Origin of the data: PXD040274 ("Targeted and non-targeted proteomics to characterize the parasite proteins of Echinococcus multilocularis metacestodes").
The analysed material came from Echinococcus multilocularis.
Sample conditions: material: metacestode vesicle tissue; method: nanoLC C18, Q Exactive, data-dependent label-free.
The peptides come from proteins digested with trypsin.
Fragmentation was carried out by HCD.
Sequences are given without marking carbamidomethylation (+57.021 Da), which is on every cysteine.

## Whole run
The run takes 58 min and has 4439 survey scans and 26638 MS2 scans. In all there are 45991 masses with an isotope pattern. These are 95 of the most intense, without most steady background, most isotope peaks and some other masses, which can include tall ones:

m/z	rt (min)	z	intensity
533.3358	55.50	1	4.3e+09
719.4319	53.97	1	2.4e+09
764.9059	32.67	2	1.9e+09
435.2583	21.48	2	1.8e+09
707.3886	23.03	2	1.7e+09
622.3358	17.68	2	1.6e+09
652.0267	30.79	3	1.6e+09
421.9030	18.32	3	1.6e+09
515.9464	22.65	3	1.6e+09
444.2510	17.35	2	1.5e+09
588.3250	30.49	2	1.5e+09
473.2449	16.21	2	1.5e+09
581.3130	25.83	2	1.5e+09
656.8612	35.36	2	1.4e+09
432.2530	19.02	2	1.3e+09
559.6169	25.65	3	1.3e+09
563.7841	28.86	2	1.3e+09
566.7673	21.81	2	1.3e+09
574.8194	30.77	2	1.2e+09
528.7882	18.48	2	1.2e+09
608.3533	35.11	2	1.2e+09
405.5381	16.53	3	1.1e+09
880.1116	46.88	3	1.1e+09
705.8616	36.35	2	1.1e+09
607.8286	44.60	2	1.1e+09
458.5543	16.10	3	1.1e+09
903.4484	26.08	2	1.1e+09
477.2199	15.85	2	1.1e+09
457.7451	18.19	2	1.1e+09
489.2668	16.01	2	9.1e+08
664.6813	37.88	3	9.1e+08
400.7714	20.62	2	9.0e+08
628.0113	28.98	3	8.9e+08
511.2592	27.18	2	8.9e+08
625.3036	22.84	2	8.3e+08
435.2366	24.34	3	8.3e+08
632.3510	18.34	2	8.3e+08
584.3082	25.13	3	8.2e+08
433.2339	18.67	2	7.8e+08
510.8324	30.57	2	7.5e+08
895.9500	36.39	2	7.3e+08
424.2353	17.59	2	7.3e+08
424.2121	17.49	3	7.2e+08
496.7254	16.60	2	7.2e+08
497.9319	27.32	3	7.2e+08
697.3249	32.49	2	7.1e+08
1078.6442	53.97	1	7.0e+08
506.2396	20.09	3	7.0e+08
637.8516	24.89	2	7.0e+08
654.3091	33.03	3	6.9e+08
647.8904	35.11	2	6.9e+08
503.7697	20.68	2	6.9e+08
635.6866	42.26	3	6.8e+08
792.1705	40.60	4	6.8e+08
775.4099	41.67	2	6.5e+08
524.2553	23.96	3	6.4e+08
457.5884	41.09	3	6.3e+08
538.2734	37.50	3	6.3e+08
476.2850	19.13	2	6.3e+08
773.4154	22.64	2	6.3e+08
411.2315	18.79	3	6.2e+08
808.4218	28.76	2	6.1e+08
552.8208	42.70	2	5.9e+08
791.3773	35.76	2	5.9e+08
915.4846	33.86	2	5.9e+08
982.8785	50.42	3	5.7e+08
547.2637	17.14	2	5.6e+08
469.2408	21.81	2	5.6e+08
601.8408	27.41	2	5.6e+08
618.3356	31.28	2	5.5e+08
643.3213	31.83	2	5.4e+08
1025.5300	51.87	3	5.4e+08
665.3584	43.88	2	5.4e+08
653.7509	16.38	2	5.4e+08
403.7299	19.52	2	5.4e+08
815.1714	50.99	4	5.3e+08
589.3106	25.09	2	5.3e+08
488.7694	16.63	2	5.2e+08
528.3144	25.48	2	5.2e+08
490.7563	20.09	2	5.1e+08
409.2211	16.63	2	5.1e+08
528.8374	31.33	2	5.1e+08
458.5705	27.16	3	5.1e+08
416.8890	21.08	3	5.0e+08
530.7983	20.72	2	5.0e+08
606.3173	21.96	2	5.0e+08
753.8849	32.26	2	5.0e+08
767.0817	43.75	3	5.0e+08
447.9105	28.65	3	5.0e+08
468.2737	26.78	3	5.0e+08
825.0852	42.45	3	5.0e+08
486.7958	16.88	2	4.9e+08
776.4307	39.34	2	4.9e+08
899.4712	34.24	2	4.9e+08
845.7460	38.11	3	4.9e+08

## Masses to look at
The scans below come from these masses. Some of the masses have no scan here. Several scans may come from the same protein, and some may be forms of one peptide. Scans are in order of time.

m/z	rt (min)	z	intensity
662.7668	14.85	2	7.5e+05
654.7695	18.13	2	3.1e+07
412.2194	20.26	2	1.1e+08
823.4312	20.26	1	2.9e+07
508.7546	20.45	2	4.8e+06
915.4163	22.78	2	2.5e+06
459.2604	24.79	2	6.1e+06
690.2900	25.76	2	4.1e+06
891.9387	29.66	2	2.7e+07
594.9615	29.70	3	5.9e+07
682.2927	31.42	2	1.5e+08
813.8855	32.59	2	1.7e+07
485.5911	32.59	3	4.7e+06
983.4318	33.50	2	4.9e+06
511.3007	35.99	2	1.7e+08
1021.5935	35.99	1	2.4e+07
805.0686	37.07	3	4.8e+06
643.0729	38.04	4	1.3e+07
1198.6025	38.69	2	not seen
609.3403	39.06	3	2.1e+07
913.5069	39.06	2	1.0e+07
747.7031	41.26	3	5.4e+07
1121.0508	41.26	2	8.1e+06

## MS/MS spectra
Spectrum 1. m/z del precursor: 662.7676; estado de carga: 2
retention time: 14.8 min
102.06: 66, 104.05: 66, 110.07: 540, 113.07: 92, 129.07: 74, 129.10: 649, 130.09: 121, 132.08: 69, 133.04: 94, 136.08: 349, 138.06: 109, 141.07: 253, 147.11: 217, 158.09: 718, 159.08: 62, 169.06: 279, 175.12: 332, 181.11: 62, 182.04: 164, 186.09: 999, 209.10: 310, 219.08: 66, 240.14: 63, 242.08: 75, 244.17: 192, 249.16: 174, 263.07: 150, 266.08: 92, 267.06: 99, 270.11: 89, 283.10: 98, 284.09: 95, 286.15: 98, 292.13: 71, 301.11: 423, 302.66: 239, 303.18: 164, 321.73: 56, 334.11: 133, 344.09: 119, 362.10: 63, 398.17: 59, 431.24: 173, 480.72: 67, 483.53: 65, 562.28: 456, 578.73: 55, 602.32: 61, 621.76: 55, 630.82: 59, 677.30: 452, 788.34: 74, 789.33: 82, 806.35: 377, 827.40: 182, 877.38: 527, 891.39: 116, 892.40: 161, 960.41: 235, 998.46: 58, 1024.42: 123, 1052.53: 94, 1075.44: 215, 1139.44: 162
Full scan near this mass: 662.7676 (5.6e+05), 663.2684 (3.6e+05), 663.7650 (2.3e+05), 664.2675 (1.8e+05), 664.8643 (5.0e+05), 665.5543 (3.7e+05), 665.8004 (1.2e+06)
Proposed peptide: NADM(ox)AEDMQQR
Estimated probability: 99%
Protein: Dynein light chain (EmuJ_000940900, A0A068YA92)
Peak labels:
| m/z | ion |
|---|---|
| 102.06 | E immonium |
| 104.05 | M immonium |
| 158.09 | a2 |
| 169.06 | b2-NH3 |
| 175.12 | y1 |
| 186.09 | b2 |
| 219.08 | internal M(ox)A |
| 263.07 | internal DM(ox) |
| 283.10 | b3-H2O |
| 284.09 | b3-NH3 |
| 286.15 | y2-NH3 |
| 301.11 | b3 |
| 303.18 | y2 |
| 334.11 | internal ADM(ox) |
| 431.24 | y3 |
| 562.28 | y4 |
| 677.30 | y5 |
| 788.34 | y6-H2O |
| 806.35 | y6 |
| 877.38 | y7 |
| 960.41 | y8-CH4SO |
| 1024.42 | y8 |
| 1075.44 | y9-CH4SO |
| 1139.44 | y9 |

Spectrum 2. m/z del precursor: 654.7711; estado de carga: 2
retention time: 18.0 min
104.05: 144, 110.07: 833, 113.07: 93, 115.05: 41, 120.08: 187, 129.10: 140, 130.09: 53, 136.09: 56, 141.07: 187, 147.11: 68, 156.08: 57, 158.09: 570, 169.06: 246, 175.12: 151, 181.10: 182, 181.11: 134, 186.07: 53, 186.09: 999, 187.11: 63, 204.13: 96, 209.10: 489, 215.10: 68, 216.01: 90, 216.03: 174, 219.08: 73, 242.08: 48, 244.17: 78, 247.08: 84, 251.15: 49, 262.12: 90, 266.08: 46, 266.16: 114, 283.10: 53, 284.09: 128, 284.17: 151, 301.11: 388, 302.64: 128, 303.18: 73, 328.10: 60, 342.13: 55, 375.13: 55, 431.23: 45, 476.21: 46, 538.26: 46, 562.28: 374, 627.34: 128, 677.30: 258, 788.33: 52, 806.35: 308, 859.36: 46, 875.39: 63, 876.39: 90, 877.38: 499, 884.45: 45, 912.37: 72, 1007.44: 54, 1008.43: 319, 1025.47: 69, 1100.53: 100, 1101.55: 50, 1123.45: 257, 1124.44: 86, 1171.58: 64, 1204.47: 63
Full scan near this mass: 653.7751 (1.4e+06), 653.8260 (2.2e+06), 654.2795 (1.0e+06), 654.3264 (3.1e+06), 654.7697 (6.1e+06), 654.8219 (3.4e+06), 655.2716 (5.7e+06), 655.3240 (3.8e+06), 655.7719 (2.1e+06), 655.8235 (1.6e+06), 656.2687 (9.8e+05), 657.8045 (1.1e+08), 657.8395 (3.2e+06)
Against scan 1, this peptide measures about 15.99 Da lighter. Shared peaks include that scan's b3, y1, y2, y3, y4, y5, y6 and y7. Moved by the same mass: scan 1's y8 to 1008.43, y9 to 1123.45.
Proposed peptide: NADMAEDMQQR
Estimated probability: 99%
Protein: Dynein light chain (EmuJ_000940900, A0A068YA92)
Peak labels:
| m/z | ion |
|---|---|
| 104.05 | M immonium |
| 158.09 | a2 |
| 169.06 | b2-NH3 |
| 175.12 | y1 |
| 186.09 | b2 |
| 219.08 | internal DM-CO |
| 247.08 | internal DM |
| 283.10 | b3-H2O |
| 284.09 | b3-NH3 |
| 301.11 | b3 |
| 303.18 | y2 |
| 375.13 | internal DMQ |
| 431.23 | y3 |
| 562.28 | y4 |
| 677.30 | y5 |
| 788.33 | y6-H2O |
| 806.35 | y6 |
| 877.38 | y7 |
| 1008.43 | y8 |
| 1123.45 | y9 |

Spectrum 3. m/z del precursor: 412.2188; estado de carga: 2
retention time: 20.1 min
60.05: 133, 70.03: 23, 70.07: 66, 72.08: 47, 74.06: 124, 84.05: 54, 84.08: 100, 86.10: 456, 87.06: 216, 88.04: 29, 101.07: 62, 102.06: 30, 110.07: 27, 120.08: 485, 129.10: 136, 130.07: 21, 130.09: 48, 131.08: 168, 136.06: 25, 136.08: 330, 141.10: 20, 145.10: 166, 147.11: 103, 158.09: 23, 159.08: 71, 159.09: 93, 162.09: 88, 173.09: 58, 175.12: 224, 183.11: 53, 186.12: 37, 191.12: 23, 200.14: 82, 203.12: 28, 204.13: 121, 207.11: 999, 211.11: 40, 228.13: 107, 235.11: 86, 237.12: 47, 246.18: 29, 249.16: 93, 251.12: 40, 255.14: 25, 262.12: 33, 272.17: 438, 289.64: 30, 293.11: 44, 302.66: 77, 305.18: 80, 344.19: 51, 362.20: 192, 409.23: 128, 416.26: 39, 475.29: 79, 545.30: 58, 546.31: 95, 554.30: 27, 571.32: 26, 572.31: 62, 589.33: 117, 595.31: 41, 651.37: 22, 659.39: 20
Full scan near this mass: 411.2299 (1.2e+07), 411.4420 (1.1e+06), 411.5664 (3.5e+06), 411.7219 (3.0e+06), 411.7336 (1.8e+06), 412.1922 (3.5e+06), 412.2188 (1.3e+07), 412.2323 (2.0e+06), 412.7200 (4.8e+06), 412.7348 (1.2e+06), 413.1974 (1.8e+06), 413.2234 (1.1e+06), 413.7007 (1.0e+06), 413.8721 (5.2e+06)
Proposed peptide: SFNLGTGK
Estimated probability: 99%
Protein: UDP-glucose 4-epimerase (EmuJ_000984800, A0A068YIL7)
Peak labels:
| m/z | ion |
|---|---|
| 60.05 | a1 |
| 74.06 | T immonium |
| 84.08 | K-NH3 immonium |
| 86.10 | L/I immonium |
| 87.06 | N immonium |
| 120.08 | F immonium |
| 129.10 | y1-H2O |
| 130.09 | y1-NH3 |
| 131.08 | internal GT-CO |
| 147.11 | y1 |
| 159.08 | internal GT |
| 173.09 | y4-NH3 2+ |
| 186.12 | y2-H2O |
| 200.14 | internal NL-CO |
| 204.13 | y2 |
| 207.11 | a2 |
| 228.13 | internal NL |
| 235.11 | b2 |
| 262.12 | internal FN |
| 305.18 | y3 |
| 344.19 | y4-H2O |
| 362.20 | y4 |
| 475.29 | y5 |
| 571.32 | y6-H2O |
| 572.31 | y6-NH3 |
| 589.33 | y6 |

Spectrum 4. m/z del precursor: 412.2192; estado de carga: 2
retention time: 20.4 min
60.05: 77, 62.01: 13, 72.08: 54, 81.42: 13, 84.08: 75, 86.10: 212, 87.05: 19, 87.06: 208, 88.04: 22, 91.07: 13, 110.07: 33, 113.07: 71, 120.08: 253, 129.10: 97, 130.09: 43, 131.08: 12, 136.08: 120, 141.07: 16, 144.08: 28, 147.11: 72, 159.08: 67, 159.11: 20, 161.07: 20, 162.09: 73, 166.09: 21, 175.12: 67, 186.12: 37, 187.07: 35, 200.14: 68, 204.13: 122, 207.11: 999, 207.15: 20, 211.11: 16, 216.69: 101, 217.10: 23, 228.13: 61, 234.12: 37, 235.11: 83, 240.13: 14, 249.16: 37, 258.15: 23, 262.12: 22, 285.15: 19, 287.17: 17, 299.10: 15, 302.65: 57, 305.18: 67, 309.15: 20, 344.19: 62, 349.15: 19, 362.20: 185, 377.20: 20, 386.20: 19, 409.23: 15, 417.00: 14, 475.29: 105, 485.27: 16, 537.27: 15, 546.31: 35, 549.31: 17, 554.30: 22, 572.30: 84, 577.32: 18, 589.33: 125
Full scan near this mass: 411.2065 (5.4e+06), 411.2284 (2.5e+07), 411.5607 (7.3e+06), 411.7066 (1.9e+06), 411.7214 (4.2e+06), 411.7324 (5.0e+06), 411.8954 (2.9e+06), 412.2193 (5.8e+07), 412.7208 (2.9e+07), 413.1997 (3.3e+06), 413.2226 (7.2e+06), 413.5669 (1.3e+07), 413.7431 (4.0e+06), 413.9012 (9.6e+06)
The same precursor as scan 3 and at about the same time. The peaks in common include that scan's b2, y1, y2, y3, y4, y5 and y6.
Proposed peptide: SFNLGTGK
Estimated probability: 99%
Protein: UDP-glucose 4-epimerase (EmuJ_000984800, A0A068YIL7)
Peak labels:
| m/z | ion |
|---|---|
| 60.05 | a1 |
| 84.08 | K-NH3 immonium |
| 86.10 | L/I immonium |
| 87.06 | N immonium |
| 120.08 | F immonium |
| 129.10 | y1-H2O |
| 130.09 | y1-NH3 |
| 131.08 | internal GT-CO |
| 141.07 | internal GT-H2O |
| 147.11 | y1 |
| 159.08 | internal GT |
| 186.12 | y2-H2O |
| 200.14 | internal NL-CO |
| 204.13 | y2 |
| 207.11 | a2 |
| 217.10 | b2-H2O |
| 228.13 | internal NL |
| 234.12 | internal FN-CO |
| 235.11 | b2 |
| 262.12 | internal FN |
| 285.15 | internal NLG |
| 287.17 | y3-H2O |
| 305.18 | y3 |
| 344.19 | y4-H2O |
| 362.20 | y4 |
| 386.20 | internal NLGT |
| 475.29 | y5 |
| 572.30 | y6-NH3 |
| 589.33 | y6 |

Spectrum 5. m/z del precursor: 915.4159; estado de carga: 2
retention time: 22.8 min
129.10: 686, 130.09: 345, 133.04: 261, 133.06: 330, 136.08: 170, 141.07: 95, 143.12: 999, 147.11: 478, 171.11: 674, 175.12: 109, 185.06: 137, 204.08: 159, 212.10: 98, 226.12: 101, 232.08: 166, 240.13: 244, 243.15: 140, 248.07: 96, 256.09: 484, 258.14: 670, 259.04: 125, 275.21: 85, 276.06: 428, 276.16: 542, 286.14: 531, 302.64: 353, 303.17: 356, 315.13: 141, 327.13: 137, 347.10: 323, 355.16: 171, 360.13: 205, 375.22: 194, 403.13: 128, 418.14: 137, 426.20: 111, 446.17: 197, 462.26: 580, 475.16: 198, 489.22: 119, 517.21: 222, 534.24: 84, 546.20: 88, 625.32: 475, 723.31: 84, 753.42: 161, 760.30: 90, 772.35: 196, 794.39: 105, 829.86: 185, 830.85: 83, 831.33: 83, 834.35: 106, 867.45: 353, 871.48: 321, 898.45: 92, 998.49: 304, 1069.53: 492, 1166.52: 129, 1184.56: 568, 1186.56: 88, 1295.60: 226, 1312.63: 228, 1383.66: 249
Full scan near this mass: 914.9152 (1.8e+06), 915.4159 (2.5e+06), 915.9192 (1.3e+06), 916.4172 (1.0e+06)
Proposed peptide: AVDCAQDAMNKYSVEK via the M+1 peak
Estimated probability: 99%
Protein: Dynein light chain (EmuJ_000940900, A0A068YA92)
Peak labels:
| m/z | ion |
|---|---|
| 129.10 | y1-H2O |
| 130.09 | y1-NH3 |
| 133.04 | C(cam) immonium |
| 136.08 | Y immonium |
| 143.12 | a2 |
| 147.11 | y1 |
| 171.11 | b2 |
| 204.08 | internal CA-CO |
| 232.08 | internal CA |
| 243.15 | internal NK |
| 248.07 | internal DC-CO |
| 258.14 | a3 |
| 276.06 | internal DC |
| 276.16 | y2 |
| 286.14 | b3 |
| 315.13 | internal AQD |
| 347.10 | internal DCA |
| 360.13 | internal CAQ |
| 375.22 | y3 |
| 446.17 | b4 |
| 462.26 | y4 |
| 475.16 | internal DCAQ |
| 489.22 | a5 |
| 517.21 | b5 |
| 625.32 | y5 |
| 753.42 | y6 |
| 760.30 | b7 |
| 772.35 | y13 2+ |
| 829.86 | y14 2+ |
| 831.33 | b8 |
| 867.45 | y7 |
| 998.49 | y8 |
| 1069.53 | y9 |
| 1184.56 | y10 |
| 1295.60 | y11-NH3 |
| 1312.63 | y11 |
| 1383.66 | y12 |

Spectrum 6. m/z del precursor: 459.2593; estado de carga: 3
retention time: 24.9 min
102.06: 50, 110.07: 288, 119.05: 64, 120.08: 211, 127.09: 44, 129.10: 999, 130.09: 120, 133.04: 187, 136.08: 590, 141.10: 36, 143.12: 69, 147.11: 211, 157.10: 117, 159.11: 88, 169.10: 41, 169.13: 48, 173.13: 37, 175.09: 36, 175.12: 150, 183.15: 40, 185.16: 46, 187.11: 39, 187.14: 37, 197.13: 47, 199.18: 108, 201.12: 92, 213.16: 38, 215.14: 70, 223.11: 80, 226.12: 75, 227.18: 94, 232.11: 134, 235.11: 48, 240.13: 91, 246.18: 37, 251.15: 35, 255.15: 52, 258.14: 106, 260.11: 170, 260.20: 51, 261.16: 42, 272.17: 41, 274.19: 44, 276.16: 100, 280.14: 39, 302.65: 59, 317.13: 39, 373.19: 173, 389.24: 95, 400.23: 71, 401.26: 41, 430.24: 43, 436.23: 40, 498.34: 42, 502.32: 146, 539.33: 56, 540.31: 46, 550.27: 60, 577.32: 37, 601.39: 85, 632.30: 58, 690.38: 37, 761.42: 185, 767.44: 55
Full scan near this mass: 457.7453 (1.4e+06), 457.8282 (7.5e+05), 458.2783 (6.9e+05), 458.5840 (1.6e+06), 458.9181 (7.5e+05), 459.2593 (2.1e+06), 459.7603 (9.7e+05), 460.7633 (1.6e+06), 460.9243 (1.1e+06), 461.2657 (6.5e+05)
Proposed peptide: YSVEKDIAAHIK via the M+2 peak
Estimated probability: 50%
Also possible: AM(ox)GKNGLSILDIK (prob. 15%)
Another sequence also explains some of the peaks.
Protein: Dynein light chain (EmuJ_000940900, A0A068YA92), if the peptide is right
Peak labels, assuming the first:
| m/z | ion |
|---|---|
| 102.06 | E immonium |
| 110.07 | H immonium |
| 129.10 | y1-H2O |
| 130.09 | y1-NH3 |
| 136.08 | Y immonium |
| 147.11 | y1 |
| 223.11 | a2 |
| 260.20 | y2 |
| 280.14 | internal AAH |
| 539.33 | y5 |
| 767.44 | y7 |

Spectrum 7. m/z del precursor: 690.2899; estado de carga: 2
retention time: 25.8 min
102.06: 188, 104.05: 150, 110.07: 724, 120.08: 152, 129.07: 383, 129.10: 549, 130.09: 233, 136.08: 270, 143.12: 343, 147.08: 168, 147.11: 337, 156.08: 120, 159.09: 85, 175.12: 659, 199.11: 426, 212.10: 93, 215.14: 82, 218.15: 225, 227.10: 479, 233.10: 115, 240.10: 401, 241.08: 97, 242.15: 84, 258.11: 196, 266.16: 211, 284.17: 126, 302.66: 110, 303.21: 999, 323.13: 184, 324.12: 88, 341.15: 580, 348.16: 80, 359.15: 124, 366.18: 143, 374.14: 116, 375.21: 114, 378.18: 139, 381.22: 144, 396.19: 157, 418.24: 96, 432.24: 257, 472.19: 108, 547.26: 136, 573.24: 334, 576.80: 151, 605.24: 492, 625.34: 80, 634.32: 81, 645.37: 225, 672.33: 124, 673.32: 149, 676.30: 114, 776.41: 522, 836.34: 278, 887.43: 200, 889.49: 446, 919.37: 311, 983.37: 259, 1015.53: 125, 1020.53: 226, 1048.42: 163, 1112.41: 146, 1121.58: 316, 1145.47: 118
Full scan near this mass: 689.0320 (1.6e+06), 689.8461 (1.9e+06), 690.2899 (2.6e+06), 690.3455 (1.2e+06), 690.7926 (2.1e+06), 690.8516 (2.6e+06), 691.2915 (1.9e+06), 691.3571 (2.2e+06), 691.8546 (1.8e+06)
Proposed peptide: GLPEM(ox)CEDAWR
Estimated probability: 99%
Protein: UDP-glucose 4-epimerase (EmuJ_000984800, A0A068YIL7)
Peak labels:
| m/z | ion |
|---|---|
| 102.06 | E immonium |
| 104.05 | M immonium |
| 143.12 | a2 |
| 159.09 | W immonium |
| 175.12 | y1 |
| 432.24 | y3 |
| 547.26 | y4 |
| 573.24 | y9-CH4SO 2+ |
| 605.24 | y9 2+ |
| 676.30 | y5 |
| 836.34 | y6 |
| 919.37 | y7-CH4SO |
| 983.37 | y7 |
| 1048.42 | y8-CH4SO |
| 1112.41 | y8 |
| 1145.47 | y9-CH4SO |
Likely co-fragmented peptide: EQTMLMNLDKR (2+), giving b2 258.11, y2 303.21, b3 359.15, y3 418.24, y5 645.37, y6 776.41, y7 889.49, y8 1020.53, y9 1121.58

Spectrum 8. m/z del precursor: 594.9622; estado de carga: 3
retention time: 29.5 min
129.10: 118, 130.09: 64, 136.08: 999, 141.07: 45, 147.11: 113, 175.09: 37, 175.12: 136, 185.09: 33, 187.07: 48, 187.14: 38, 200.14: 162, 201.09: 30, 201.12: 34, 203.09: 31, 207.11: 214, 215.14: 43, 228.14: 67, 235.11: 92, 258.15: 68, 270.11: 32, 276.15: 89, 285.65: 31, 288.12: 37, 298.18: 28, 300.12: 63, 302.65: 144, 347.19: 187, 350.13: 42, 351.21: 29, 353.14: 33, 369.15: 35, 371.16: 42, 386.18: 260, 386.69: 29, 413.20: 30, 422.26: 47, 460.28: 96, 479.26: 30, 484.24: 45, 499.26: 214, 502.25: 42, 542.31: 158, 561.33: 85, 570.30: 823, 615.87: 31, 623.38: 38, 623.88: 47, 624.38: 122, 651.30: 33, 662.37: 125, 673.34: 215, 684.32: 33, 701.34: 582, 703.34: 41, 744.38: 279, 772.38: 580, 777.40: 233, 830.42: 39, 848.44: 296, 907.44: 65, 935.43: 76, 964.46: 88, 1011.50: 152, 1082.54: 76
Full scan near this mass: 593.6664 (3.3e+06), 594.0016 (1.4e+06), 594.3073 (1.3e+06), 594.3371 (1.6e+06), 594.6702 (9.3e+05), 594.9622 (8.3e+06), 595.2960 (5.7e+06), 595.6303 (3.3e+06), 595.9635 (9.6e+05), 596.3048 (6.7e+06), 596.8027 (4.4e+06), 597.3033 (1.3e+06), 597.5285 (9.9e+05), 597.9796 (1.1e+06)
Proposed peptide: RGGDIAMAYADTTLAEK
Estimated probability: 99%
Protein: UDP-glucose 4-epimerase (EmuJ_000984800, A0A068YIL7)
Peak labels:
| m/z | ion |
|---|---|
| 129.10 | y1-H2O |
| 130.09 | y1-NH3 |
| 136.08 | Y immonium |
| 147.11 | y1 |
| 175.09 | internal AM-CO |
| 187.07 | internal AD |
| 187.14 | internal TL-CO |
| 201.09 | internal AE |
| 203.09 | internal AM |
| 207.11 | internal AY-CO |
| 215.14 | internal TL |
| 235.11 | internal AY |
| 258.15 | y2-H2O |
| 270.11 | internal ADT-H2O |
| 276.15 | y2 |
| 285.65 | b6 2+ |
| 288.12 | internal ADT |
| 347.19 | y3 |
| 350.13 | internal YAD |
| 369.15 | b4-NH3 |
| 386.18 | b4 |
| 386.69 | b8 2+ |
| 460.28 | y4 |
| 499.26 | b5 |
| 542.31 | a6 |
| 561.33 | y5 |
| 570.30 | b6 |
| 662.37 | y6 |
| 673.34 | a7 |
| 684.32 | b7-NH3 |
| 701.34 | b7 |
| 744.38 | a8 |
| 772.38 | b8 |
| 777.40 | y7 |
| 830.42 | y8-H2O |
| 848.44 | y8 |
| 907.44 | a9 |
| 935.43 | b9 |
| 1011.50 | y9 |
| 1082.54 | y10 |

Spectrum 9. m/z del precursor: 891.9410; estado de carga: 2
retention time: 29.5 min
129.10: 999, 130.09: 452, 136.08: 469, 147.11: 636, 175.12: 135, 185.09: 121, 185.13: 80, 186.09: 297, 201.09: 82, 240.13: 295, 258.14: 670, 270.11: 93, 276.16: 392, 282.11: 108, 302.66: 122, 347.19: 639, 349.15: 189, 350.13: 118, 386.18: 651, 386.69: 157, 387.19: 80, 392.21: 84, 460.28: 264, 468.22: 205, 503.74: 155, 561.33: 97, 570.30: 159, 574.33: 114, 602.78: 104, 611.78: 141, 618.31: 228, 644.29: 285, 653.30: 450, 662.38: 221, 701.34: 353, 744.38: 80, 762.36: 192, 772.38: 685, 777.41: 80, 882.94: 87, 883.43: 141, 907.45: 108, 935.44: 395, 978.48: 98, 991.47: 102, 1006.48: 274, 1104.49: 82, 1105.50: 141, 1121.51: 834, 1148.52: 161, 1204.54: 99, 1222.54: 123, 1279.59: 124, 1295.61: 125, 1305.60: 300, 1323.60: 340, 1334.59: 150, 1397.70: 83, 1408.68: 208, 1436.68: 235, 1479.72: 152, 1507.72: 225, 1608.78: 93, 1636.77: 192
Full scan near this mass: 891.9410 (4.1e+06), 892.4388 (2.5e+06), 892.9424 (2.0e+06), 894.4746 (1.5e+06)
The same neutral mass as scan 8, at another charge and at about the same time. Shared peaks include that scan's b9, y1, y2, y3, y4, y5, y6 and y7.
Proposed peptide: RGGDIAMAYADTTLAEK
Estimated probability: 99%
Protein: UDP-glucose 4-epimerase (EmuJ_000984800, A0A068YIL7)
Peak labels:
| m/z | ion |
|---|---|
| 129.10 | y1-H2O |
| 130.09 | y1-NH3 |
| 136.08 | Y immonium |
| 147.11 | y1 |
| 185.13 | internal IA |
| 201.09 | internal AE |
| 258.14 | y2-H2O |
| 276.16 | y2 |
| 347.19 | y3 |
| 350.13 | internal YAD |
| 386.18 | b4 |
| 386.69 | b8 2+ |
| 460.28 | y4 |
| 468.22 | b9 2+ |
| 503.74 | b10 2+ |
| 561.33 | y5 |
| 570.30 | b6 |
| 602.78 | b12-H2O 2+ |
| 611.78 | b12 2+ |
| 653.30 | b13-H2O 2+ |
| 662.38 | y6 |
| 701.34 | b7 |
| 744.38 | a8 |
| 772.38 | b8 |
| 777.41 | y7 |
| 882.94 | parent-H2O 2+ |
| 883.43 | parent-NH3 2+ |
| 935.44 | b9 |
| 978.48 | a10 |
| 1006.48 | b10 |
| 1104.49 | b11-NH3 |
| 1121.51 | b11 |
| 1204.54 | b12-H2O |
| 1222.54 | b12 |
| 1295.61 | a13 |
| 1305.60 | b13-H2O |
| 1323.60 | b13 |
| 1397.70 | y13 |
| 1436.68 | b14 |
| 1479.72 | a15 |
| 1507.72 | b15 |
| 1608.78 | y16-H2O |
| 1636.77 | b16 |

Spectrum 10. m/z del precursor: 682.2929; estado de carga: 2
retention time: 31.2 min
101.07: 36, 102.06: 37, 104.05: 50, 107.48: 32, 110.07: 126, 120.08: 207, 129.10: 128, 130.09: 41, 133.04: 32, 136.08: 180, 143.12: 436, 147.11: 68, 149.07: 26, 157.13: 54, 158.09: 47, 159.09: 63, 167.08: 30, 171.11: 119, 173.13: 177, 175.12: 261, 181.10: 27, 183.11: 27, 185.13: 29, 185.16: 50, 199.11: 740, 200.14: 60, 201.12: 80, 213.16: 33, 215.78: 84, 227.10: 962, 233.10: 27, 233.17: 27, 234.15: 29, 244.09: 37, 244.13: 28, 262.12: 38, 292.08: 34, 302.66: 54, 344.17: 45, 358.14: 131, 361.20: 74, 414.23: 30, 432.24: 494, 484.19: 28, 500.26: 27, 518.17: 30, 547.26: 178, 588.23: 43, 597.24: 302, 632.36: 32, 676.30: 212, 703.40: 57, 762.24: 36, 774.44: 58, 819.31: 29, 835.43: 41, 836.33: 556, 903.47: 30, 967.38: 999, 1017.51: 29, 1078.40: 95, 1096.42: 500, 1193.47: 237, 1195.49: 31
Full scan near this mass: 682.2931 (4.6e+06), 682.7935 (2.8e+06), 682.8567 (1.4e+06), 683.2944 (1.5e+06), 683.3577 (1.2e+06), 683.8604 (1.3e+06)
Compared with scan 7, the neutral mass is about 15.99 Da lighter. Shared peaks include that scan's y1, y3, y4, y5 and y6. Moved by the same mass, divided by the ion's charge: that scan's y7 to 967.38, y8 to 1096.42, y9 2+ to 597.24.
Proposed peptide: GLPEMCEDAWR
Estimated probability: 99%
Protein: UDP-glucose 4-epimerase (EmuJ_000984800, A0A068YIL7)
Peak labels:
| m/z | ion |
|---|---|
| 102.06 | E immonium |
| 104.05 | M immonium |
| 133.04 | C(cam) immonium |
| 143.12 | a2 |
| 158.09 | y1-NH3 |
| 159.09 | W immonium |
| 171.11 | b2 |
| 175.12 | y1 |
| 199.11 | internal PE-CO |
| 227.10 | internal PE |
| 292.08 | internal MC |
| 344.17 | y2-NH3 |
| 358.14 | internal PEM |
| 361.20 | y2 |
| 432.24 | y3 |
| 484.19 | y7 2+ |
| 518.17 | internal PEMC |
| 547.26 | y4 |
| 588.23 | y9-H2O 2+ |
| 597.24 | y9 2+ |
| 676.30 | y5 |
| 762.24 | internal PEMCED |
| 819.31 | y6-NH3 |
| 836.33 | y6 |
| 967.38 | y7 |
| 1078.40 | y8-H2O |
| 1096.42 | y8 |
| 1193.47 | y9 |

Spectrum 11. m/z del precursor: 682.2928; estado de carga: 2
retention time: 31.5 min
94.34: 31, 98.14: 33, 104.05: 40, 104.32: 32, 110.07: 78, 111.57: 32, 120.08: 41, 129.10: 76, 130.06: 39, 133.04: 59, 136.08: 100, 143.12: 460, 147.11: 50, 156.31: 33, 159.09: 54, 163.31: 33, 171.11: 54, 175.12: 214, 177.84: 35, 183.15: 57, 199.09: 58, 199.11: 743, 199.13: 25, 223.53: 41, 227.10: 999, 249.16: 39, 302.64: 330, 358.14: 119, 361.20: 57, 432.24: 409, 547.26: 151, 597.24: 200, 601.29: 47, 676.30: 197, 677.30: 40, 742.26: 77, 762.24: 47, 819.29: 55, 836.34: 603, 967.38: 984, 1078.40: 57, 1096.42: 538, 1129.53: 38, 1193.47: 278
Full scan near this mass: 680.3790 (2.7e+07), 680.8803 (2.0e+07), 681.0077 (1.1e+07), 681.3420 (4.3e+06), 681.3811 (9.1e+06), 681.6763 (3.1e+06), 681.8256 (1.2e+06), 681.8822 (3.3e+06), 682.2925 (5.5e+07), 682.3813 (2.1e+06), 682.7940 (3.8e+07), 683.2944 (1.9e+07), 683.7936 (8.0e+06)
The same precursor as scan 10 and at about the same time. Recurring here: scan 10's y3, y4, y5, y6, y7, y8, y9 and y9 2+.
Proposed peptide: GLPEMCEDAWR
Estimated probability: 99%
Protein: UDP-glucose 4-epimerase (EmuJ_000984800, A0A068YIL7)
Peak labels:
| m/z | ion |
|---|---|
| 104.05 | M immonium |
| 133.04 | C(cam) immonium |
| 143.12 | a2 |
| 159.09 | W immonium |
| 171.11 | b2 |
| 175.12 | y1 |
| 199.11 | internal PE-CO |
| 227.10 | internal PE |
| 358.14 | internal PEM |
| 361.20 | y2 |
| 432.24 | y3 |
| 547.26 | y4 |
| 597.24 | y9 2+ |
| 676.30 | y5 |
| 762.24 | internal PEMCED |
| 836.34 | y6 |
| 967.38 | y7 |
| 1078.40 | y8-H2O |
| 1096.42 | y8 |
| 1193.47 | y9 |

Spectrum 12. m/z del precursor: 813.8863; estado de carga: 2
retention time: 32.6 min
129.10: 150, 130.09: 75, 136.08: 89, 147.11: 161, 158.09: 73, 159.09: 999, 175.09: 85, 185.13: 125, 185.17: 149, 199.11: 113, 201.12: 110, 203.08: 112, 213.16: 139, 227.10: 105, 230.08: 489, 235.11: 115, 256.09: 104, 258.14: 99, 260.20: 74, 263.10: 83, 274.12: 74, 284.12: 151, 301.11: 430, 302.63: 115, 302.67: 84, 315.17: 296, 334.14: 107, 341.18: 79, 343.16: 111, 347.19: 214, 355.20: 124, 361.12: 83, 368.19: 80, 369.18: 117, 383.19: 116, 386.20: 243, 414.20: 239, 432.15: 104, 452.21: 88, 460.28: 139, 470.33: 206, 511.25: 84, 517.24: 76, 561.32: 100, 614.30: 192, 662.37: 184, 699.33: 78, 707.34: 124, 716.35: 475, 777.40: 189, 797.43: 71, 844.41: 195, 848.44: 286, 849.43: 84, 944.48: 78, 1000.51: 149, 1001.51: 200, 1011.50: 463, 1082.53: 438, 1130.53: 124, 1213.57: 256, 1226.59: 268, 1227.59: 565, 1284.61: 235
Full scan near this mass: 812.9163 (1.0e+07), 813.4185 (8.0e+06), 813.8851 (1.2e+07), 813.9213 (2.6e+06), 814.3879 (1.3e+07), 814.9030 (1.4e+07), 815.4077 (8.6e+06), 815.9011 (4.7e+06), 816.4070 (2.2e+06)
Compared with scan 8, the neutral mass is about 156.11 Da lighter. Recurring here: that scan's y3, y4, y5, y6, y7, y8, y9 and y10. Shifted by that mass: that scan's b4 to 230.08 (b3 here), b5 to 343.16 (b4 here), b6 to 414.20 (b5 here).
Proposed peptide: GGDIAMAYADTTLAEK
Estimated probability: 99%
Protein: UDP-glucose 4-epimerase (EmuJ_000984800, A0A068YIL7)
Peak labels:
| m/z | ion |
|---|---|
| 129.10 | y1-H2O |
| 130.09 | y1-NH3 |
| 136.08 | Y immonium |
| 147.11 | y1 |
| 230.08 | b3 |
| 258.14 | y2-H2O |
| 274.12 | internal AMA |
| 315.17 | a4 |
| 343.16 | b4 |
| 347.19 | y3 |
| 386.20 | a5 |
| 414.20 | b5 |
| 460.28 | y4 |
| 561.32 | y5 |
| 662.37 | y6 |
| 777.40 | y7 |
| 848.44 | y8 |
| 1011.50 | y9 |
| 1082.53 | y10 |
| 1213.57 | y11 |
| 1284.61 | y12 |

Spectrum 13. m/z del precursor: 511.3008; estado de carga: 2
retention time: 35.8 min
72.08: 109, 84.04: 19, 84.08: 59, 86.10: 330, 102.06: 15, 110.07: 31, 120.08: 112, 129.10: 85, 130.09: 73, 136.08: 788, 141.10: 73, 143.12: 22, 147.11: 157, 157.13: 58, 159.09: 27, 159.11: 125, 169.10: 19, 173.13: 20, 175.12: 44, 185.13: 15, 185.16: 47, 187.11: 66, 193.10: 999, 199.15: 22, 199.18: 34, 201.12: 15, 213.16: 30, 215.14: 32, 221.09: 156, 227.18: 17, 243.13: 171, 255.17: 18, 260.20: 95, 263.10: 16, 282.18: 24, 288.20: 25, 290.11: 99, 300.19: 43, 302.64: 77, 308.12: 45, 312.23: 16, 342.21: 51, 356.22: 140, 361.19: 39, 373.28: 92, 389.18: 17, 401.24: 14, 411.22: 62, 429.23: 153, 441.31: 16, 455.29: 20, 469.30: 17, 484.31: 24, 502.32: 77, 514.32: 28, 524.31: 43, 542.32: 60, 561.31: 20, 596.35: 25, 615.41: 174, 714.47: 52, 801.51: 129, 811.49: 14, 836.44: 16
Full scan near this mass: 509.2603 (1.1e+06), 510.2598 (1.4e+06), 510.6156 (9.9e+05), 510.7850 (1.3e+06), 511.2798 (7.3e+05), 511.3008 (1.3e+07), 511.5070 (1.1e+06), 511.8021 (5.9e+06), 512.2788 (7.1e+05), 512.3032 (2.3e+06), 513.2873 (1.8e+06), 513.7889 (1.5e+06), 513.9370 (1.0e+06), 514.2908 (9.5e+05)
Proposed peptide: GYSVIELIK
Estimated probability: 99%
Protein: UDP-glucose 4-epimerase (EmuJ_000984800, A0A068YIL7)
Peak labels:
| m/z | ion |
|---|---|
| 72.08 | V immonium |
| 84.04 | E-H2O immonium |
| 84.08 | K-NH3 immonium |
| 86.10 | L/I immonium |
| 102.06 | E immonium |
| 129.10 | y1-H2O |
| 130.09 | y1-NH3 |
| 136.08 | Y immonium |
| 147.11 | y1 |
| 159.11 | internal SV-CO |
| 169.10 | internal SV-H2O |
| 185.16 | internal VI-CO |
| 187.11 | internal SV |
| 193.10 | a2 |
| 199.18 | internal LI-CO |
| 213.16 | internal VI |
| 215.14 | internal IE-CO |
| 221.09 | b2 |
| 227.18 | internal LI |
| 243.13 | internal IE |
| 260.20 | y2 |
| 282.18 | internal SVI-H2O |
| 290.11 | b3-H2O |
| 300.19 | internal SVI |
| 308.12 | b3 |
| 342.21 | internal VIE |
| 356.22 | internal IEL |
| 373.28 | y3 |
| 389.18 | b4-H2O |
| 429.23 | internal SVIE |
| 455.29 | internal VIEL |
| 469.30 | internal IELI |
| 484.31 | y4-H2O |
| 502.32 | y4 |
| 615.41 | y5 |
| 714.47 | y6 |
| 801.51 | y7 |

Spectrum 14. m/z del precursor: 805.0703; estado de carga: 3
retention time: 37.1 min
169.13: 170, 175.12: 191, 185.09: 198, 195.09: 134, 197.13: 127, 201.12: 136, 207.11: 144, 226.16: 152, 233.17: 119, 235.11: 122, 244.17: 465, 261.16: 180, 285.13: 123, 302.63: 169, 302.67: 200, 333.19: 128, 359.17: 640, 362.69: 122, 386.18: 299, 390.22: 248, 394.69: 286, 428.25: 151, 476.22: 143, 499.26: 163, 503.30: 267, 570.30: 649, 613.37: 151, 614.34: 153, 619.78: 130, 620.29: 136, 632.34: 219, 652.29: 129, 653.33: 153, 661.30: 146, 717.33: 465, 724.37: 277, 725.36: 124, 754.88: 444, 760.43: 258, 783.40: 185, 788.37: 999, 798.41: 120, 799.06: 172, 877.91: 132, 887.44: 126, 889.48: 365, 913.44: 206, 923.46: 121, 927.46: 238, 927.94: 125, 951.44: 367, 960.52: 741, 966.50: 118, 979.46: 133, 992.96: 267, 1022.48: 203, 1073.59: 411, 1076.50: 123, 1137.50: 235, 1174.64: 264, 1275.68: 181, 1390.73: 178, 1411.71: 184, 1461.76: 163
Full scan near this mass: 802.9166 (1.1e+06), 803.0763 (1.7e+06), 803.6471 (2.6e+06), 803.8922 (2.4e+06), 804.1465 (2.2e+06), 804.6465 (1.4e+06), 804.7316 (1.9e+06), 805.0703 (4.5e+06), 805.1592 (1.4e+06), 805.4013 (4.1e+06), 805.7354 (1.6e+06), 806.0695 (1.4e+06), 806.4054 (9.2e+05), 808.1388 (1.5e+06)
Proposed peptide: RGGDIAM(ox)AYADTTLAEKELGWK via the M+1 peak
Estimated probability: 99%
Protein: UDP-glucose 4-epimerase (EmuJ_000984800, A0A068YIL7)
Peak labels:
| m/z | ion |
|---|---|
| 207.11 | internal AY-CO |
| 235.11 | internal AY |
| 333.19 | y2 |
| 359.17 | b7 2+ |
| 386.18 | b4 |
| 390.22 | y3 |
| 394.69 | b8 2+ |
| 428.25 | internal KELG |
| 476.22 | b9 2+ |
| 499.26 | b5 |
| 503.30 | y4 |
| 570.30 | b6 |
| 619.78 | b12 2+ |
| 632.34 | y5 |
| 661.30 | b13-H2O 2+ |
| 717.33 | b7 |
| 724.37 | b8-CH4SO |
| 760.43 | y6 |
| 783.40 | parent-CH4SO 3+ |
| 788.37 | b8 |
| 799.06 | parent-NH3 3+ |
| 887.44 | b9-CH4SO |
| 889.48 | y7 |
| 913.44 | y16-NH3 2+ |
| 951.44 | b9 |
| 960.52 | y8 |
| 1022.48 | b10 |
| 1073.59 | y9 |
| 1137.50 | b11 |
| 1174.64 | y10 |
| 1275.68 | y11 |
| 1390.73 | y12 |
| 1461.76 | y13 |

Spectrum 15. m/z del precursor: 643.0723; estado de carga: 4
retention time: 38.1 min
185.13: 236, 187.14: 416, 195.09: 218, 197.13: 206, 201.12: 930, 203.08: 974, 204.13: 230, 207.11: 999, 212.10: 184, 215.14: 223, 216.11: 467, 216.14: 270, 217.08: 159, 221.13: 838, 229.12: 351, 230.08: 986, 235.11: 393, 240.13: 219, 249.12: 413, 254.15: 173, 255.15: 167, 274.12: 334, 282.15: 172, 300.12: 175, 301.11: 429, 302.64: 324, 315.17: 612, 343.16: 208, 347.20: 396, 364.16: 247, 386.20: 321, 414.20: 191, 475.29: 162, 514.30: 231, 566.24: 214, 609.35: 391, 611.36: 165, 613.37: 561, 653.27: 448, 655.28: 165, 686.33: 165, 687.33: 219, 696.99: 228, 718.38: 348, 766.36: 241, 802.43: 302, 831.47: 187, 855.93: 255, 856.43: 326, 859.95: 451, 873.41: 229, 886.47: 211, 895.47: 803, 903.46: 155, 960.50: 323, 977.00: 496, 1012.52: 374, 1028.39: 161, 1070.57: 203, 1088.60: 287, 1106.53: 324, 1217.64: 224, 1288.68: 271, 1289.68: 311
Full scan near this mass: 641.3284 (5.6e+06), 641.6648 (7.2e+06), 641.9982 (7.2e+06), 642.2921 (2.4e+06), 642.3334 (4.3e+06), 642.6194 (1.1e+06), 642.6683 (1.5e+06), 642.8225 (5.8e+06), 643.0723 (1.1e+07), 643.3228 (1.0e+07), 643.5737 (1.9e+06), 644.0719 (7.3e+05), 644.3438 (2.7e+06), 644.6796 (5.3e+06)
Proposed peptide: GGDIAMAYADTTLAEKELGWKAEK via the M+1 peak
Estimated probability: 99%
Protein: UDP-glucose 4-epimerase (EmuJ_000984800, A0A068YIL7)
Peak labels:
| m/z | ion |
|---|---|
| 221.13 | y5 3+ |
| 230.08 | b3 |
| 240.13 | y6 3+ |
| 274.12 | internal AMA |
| 315.17 | a4 |
| 343.16 | b4 |
| 347.20 | y3 |
| 386.20 | a5 |
| 414.20 | b5 |
| 475.29 | y4 |
| 718.38 | y6 |
| 802.43 | y14 2+ |
| 831.47 | y7 |
| 859.95 | y15 2+ |
| 886.47 | y16-H2O 2+ |
| 895.47 | y16 2+ |
| 960.50 | y8 |
| 977.00 | y17 2+ |
| 1012.52 | y18 2+ |
| 1088.60 | y9 |
| 1217.64 | y10 |
| 1288.68 | y11 |
| 1289.68 | y11 13C |

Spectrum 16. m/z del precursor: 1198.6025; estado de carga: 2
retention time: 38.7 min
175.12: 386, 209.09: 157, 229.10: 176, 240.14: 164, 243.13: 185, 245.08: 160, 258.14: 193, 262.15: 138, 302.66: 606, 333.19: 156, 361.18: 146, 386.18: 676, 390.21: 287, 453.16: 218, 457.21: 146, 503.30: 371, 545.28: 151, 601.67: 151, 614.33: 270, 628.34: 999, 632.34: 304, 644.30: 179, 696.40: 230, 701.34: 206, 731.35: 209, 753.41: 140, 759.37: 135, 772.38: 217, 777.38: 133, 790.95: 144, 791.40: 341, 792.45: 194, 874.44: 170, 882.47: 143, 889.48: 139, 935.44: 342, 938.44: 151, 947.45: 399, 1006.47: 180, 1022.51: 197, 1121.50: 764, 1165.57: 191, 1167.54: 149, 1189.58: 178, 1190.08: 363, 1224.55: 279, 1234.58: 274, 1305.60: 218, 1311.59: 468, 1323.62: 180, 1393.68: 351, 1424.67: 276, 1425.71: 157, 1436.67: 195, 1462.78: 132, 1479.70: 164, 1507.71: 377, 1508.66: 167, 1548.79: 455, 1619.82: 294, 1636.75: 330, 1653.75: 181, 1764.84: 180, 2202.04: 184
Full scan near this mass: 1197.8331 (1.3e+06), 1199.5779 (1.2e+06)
Against scan 9, the neutral mass is about 613.32 Da heavier. Shared peaks include scan 9's b8, b9, b10, b11, b13, b14, b15 and b16. Shifted by that mass: scan 9's y2 to 889.48 (y7 here).
Proposed peptide: RGGDIAMAYADTTLAEKELGWK
Estimated probability: 99%
Protein: UDP-glucose 4-epimerase (EmuJ_000984800, A0A068YIL7)
Peak labels:
| m/z | ion |
|---|---|
| 333.19 | y2 |
| 386.18 | b4 |
| 390.21 | y3 |
| 503.30 | y4 |
| 614.33 | y5-H2O |
| 632.34 | y5 |
| 701.34 | b7 |
| 772.38 | b8 |
| 889.48 | y7 |
| 935.44 | b9 |
| 938.44 | b18-H2O 2+ |
| 947.45 | b18 2+ |
| 1006.47 | b10 |
| 1121.50 | b11 |
| 1189.58 | parent-H2O 2+ |
| 1190.08 | parent-NH3 2+ |
| 1305.60 | b13-H2O |
| 1323.62 | b13 |
| 1436.67 | b14 |
| 1507.71 | b15 |
| 1636.75 | b16 |
| 1764.84 | b17 |

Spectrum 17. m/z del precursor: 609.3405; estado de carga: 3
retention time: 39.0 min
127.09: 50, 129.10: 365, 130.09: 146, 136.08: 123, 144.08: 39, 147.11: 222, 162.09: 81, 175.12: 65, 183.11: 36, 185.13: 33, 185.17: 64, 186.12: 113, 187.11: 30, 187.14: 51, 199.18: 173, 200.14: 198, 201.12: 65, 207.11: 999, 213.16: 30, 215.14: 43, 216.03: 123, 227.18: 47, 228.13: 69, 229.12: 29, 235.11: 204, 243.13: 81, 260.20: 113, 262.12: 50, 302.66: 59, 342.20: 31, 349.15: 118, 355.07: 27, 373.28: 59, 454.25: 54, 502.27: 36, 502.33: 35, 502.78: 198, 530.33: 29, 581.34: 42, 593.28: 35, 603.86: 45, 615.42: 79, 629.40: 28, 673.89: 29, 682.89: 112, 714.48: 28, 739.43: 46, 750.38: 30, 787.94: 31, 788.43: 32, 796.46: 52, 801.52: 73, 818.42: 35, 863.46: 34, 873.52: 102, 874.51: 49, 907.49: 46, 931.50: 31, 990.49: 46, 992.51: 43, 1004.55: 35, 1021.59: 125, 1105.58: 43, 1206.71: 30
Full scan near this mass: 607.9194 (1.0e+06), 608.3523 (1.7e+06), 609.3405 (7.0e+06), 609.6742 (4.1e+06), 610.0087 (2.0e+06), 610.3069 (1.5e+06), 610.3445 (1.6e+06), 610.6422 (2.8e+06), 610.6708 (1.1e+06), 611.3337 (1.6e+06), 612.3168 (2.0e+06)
Relative to scan 13, the neutral mass is about 804.41 Da heavier. Shared peaks include scan 13's y1, y2, y3, y6 and y7.
Proposed peptide: SFNLGTGKGYSVIELIK
Estimated probability: 99%
Protein: UDP-glucose 4-epimerase (EmuJ_000984800, A0A068YIL7)
Peak labels:
| m/z | ion |
|---|---|
| 129.10 | y1-H2O |
| 130.09 | y1-NH3 |
| 136.08 | Y immonium |
| 147.11 | y1 |
| 185.17 | internal VI-CO |
| 186.12 | internal GK |
| 187.11 | internal SV |
| 187.14 | y3 2+ |
| 199.18 | internal LI-CO |
| 200.14 | internal NL-CO |
| 207.11 | a2 |
| 213.16 | internal VI |
| 215.14 | internal IE-CO |
| 227.18 | internal LI |
| 228.13 | internal NL |
| 235.11 | b2 |
| 243.13 | internal IE |
| 260.20 | y2 |
| 262.12 | internal FN |
| 342.20 | internal VIE |
| 349.15 | b3 |
| 373.28 | y3 |
| 603.86 | y11 2+ |
| 673.89 | y13-H2O 2+ |
| 682.89 | y13 2+ |
| 714.48 | y6 |
| 739.43 | y14 2+ |
| 787.94 | y15-NH3 2+ |
| 796.46 | y15 2+ |
| 801.52 | y7 |
| 1021.59 | y9 |
| 1206.71 | y11 |

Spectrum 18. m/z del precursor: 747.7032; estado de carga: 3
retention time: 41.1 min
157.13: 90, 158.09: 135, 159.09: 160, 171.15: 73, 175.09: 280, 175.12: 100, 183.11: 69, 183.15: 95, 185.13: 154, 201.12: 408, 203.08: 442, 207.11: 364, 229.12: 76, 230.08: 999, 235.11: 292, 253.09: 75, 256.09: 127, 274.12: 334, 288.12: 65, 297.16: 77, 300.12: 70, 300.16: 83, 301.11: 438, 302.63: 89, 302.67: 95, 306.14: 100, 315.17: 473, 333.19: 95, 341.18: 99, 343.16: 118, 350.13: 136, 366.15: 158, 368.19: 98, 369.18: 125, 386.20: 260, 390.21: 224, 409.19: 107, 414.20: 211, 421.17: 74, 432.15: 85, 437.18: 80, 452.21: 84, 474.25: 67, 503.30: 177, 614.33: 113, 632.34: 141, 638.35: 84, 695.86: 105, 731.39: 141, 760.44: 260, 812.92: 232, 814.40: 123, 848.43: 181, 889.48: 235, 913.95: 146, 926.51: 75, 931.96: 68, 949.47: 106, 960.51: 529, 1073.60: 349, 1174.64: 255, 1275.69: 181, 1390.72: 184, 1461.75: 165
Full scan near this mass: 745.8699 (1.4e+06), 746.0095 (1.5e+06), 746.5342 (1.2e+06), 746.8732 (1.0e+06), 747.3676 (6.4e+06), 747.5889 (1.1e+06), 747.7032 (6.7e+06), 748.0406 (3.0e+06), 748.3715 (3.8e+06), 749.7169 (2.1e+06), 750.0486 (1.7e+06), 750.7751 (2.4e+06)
Proposed peptide: GGDIAMAYADTTLAEKELGWK via the M+1 peak
Estimated probability: 99%
Protein: UDP-glucose 4-epimerase (EmuJ_000984800, A0A068YIL7)
Peak labels:
| m/z | ion |
|---|---|
| 157.13 | internal IA-CO |
| 159.09 | W immonium |
| 175.09 | internal AM-CO |
| 185.13 | internal IA |
| 201.12 | internal DI-CO |
| 203.08 | internal AM |
| 207.11 | internal AY-CO |
| 229.12 | internal DI |
| 230.08 | b3 |
| 235.11 | internal AY |
| 274.12 | internal AMA |
| 288.12 | internal ADT |
| 300.16 | internal DIA |
| 306.14 | internal AYA |
| 315.17 | a4 |
| 333.19 | y2 |
| 343.16 | b4 |
| 350.13 | internal YAD |
| 366.15 | internal MAY |
| 386.20 | a5 |
| 390.21 | y3 |
| 414.20 | b5 |
| 421.17 | internal AYAD |
| 437.18 | internal AMAY |
| 503.30 | y4 |
| 614.33 | y5-H2O |
| 632.34 | y5 |
| 638.35 | y11 2+ |
| 695.86 | y12 2+ |
| 731.39 | y13 2+ |
| 760.44 | y6 |
| 812.92 | y14 2+ |
| 848.43 | y15 2+ |
| 889.48 | y7 |
| 913.95 | y16 2+ |
| 949.47 | y17 2+ |
| 960.51 | y8 |
| 1073.60 | y9 |
| 1174.64 | y10 |
| 1275.69 | y11 |
| 1390.72 | y12 |
| 1461.75 | y13 |

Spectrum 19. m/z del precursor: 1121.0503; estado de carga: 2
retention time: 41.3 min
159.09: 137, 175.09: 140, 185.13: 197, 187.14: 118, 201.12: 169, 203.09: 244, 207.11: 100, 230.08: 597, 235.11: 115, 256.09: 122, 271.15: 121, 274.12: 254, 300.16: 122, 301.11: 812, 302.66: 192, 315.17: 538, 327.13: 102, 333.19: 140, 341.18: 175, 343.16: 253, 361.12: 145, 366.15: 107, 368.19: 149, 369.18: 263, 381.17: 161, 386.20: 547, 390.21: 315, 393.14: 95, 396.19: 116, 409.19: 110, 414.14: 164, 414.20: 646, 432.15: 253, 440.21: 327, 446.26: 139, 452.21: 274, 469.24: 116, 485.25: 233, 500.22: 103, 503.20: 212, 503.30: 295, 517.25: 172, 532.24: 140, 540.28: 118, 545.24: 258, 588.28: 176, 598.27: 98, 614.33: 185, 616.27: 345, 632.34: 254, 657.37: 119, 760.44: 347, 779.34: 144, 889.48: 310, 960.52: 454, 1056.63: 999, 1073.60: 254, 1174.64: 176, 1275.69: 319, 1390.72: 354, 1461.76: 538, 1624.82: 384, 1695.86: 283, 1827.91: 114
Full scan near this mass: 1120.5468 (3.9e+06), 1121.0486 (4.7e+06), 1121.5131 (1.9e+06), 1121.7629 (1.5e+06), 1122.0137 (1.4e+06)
Proposed peptide: GGDIAMAYADTTLAEKELGWK via the M+1 peak
Estimated probability: 99%
Protein: UDP-glucose 4-epimerase (EmuJ_000984800, A0A068YIL7)
Peak labels:
| m/z | ion |
|---|---|
| 159.09 | W immonium |
| 175.09 | internal AM-CO |
| 185.13 | internal IA |
| 203.09 | internal AM |
| 207.11 | internal AY-CO |
| 230.08 | b3 |
| 235.11 | internal AY |
| 274.12 | internal AMA |
| 300.16 | internal DIA |
| 315.17 | a4 |
| 333.19 | y2 |
| 343.16 | b4 |
| 366.15 | internal MAY |
| 386.20 | a5 |
| 390.21 | y3 |
| 396.19 | b5-H2O |
| 414.20 | b5 |
| 503.30 | y4 |
| 545.24 | b6 |
| 588.28 | a7 |
| 598.27 | b7-H2O |
| 614.33 | y5-H2O |
| 616.27 | b7 |
| 632.34 | y5 |
| 760.44 | y6 |
| 779.34 | b8 |
| 889.48 | y7 |
| 960.52 | y8 |
| 1073.60 | y9 |
| 1174.64 | y10 |
| 1275.69 | y11 |
| 1390.72 | y12 |
| 1461.76 | y13 |
| 1624.82 | y14 |
| 1695.86 | y15 |

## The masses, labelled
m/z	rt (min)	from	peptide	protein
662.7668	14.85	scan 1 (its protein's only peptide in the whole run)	NADM(ox)AEDMQQR	Dynein light chain (A0A068YA92) (rests on one peptide)
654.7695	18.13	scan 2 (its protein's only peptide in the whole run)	NADMAEDMQQR	Dynein light chain (A0A068YA92) (rests on one peptide)
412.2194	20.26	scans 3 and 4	SFNLGTGK	UDP-glucose 4-epimerase (A0A068YIL7)
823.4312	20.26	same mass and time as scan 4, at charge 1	SFNLGTGK	UDP-glucose 4-epimerase (A0A068YIL7)
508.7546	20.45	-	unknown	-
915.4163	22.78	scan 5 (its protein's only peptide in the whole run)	AVDCAQDAMNKYSVEK via the M+1 peak	Dynein light chain (A0A068YA92) (rests on one peptide)
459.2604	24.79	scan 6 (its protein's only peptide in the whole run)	YSVEKDIAAHIK via the M+2 peak (only a guess)	Dynein light chain (A0A068YA92), if the peptide is right (rests on one peptide)
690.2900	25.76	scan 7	GLPEM(ox)CEDAWR	UDP-glucose 4-epimerase (A0A068YIL7)
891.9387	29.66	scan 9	RGGDIAMAYADTTLAEK	UDP-glucose 4-epimerase (A0A068YIL7)
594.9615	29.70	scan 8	RGGDIAMAYADTTLAEK	UDP-glucose 4-epimerase (A0A068YIL7)
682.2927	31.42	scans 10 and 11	GLPEMCEDAWR	UDP-glucose 4-epimerase (A0A068YIL7)
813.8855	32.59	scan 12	GGDIAMAYADTTLAEK	UDP-glucose 4-epimerase (A0A068YIL7)
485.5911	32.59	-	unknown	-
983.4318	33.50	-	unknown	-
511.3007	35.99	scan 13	GYSVIELIK	UDP-glucose 4-epimerase (A0A068YIL7)
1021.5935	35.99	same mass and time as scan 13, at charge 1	GYSVIELIK	UDP-glucose 4-epimerase (A0A068YIL7)
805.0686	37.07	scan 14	RGGDIAM(ox)AYADTTLAEKELGWK via the M+1 peak	UDP-glucose 4-epimerase (A0A068YIL7)
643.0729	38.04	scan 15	GGDIAMAYADTTLAEKELGWKAEK via the M+1 peak	UDP-glucose 4-epimerase (A0A068YIL7)
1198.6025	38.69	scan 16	RGGDIAMAYADTTLAEKELGWK	UDP-glucose 4-epimerase (A0A068YIL7)
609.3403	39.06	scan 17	SFNLGTGKGYSVIELIK	UDP-glucose 4-epimerase (A0A068YIL7)
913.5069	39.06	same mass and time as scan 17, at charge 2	SFNLGTGKGYSVIELIK	UDP-glucose 4-epimerase (A0A068YIL7)
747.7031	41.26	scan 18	GGDIAMAYADTTLAEKELGWK via the M+1 peak	UDP-glucose 4-epimerase (A0A068YIL7)
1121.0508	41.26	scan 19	GGDIAMAYADTTLAEKELGWK via the M+1 peak	UDP-glucose 4-epimerase (A0A068YIL7)

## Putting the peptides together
- Scans 1, 2 and 5: 2 peptides of Dynein light chain (EmuJ_000940900, A0A068YA92). These scans cover residues 31-57 of its 110 residues. Scan 6 may belong here too.
- Scans 3, 4, 7, 8, 9, 10, 11, 12, 13, 14, 15, 16, 17, 18 and 19: 9 peptides of UDP-glucose 4-epimerase (EmuJ_000984800, A0A068YIL7). These scans cover residues 265-281 and 299-334 of its 351 residues.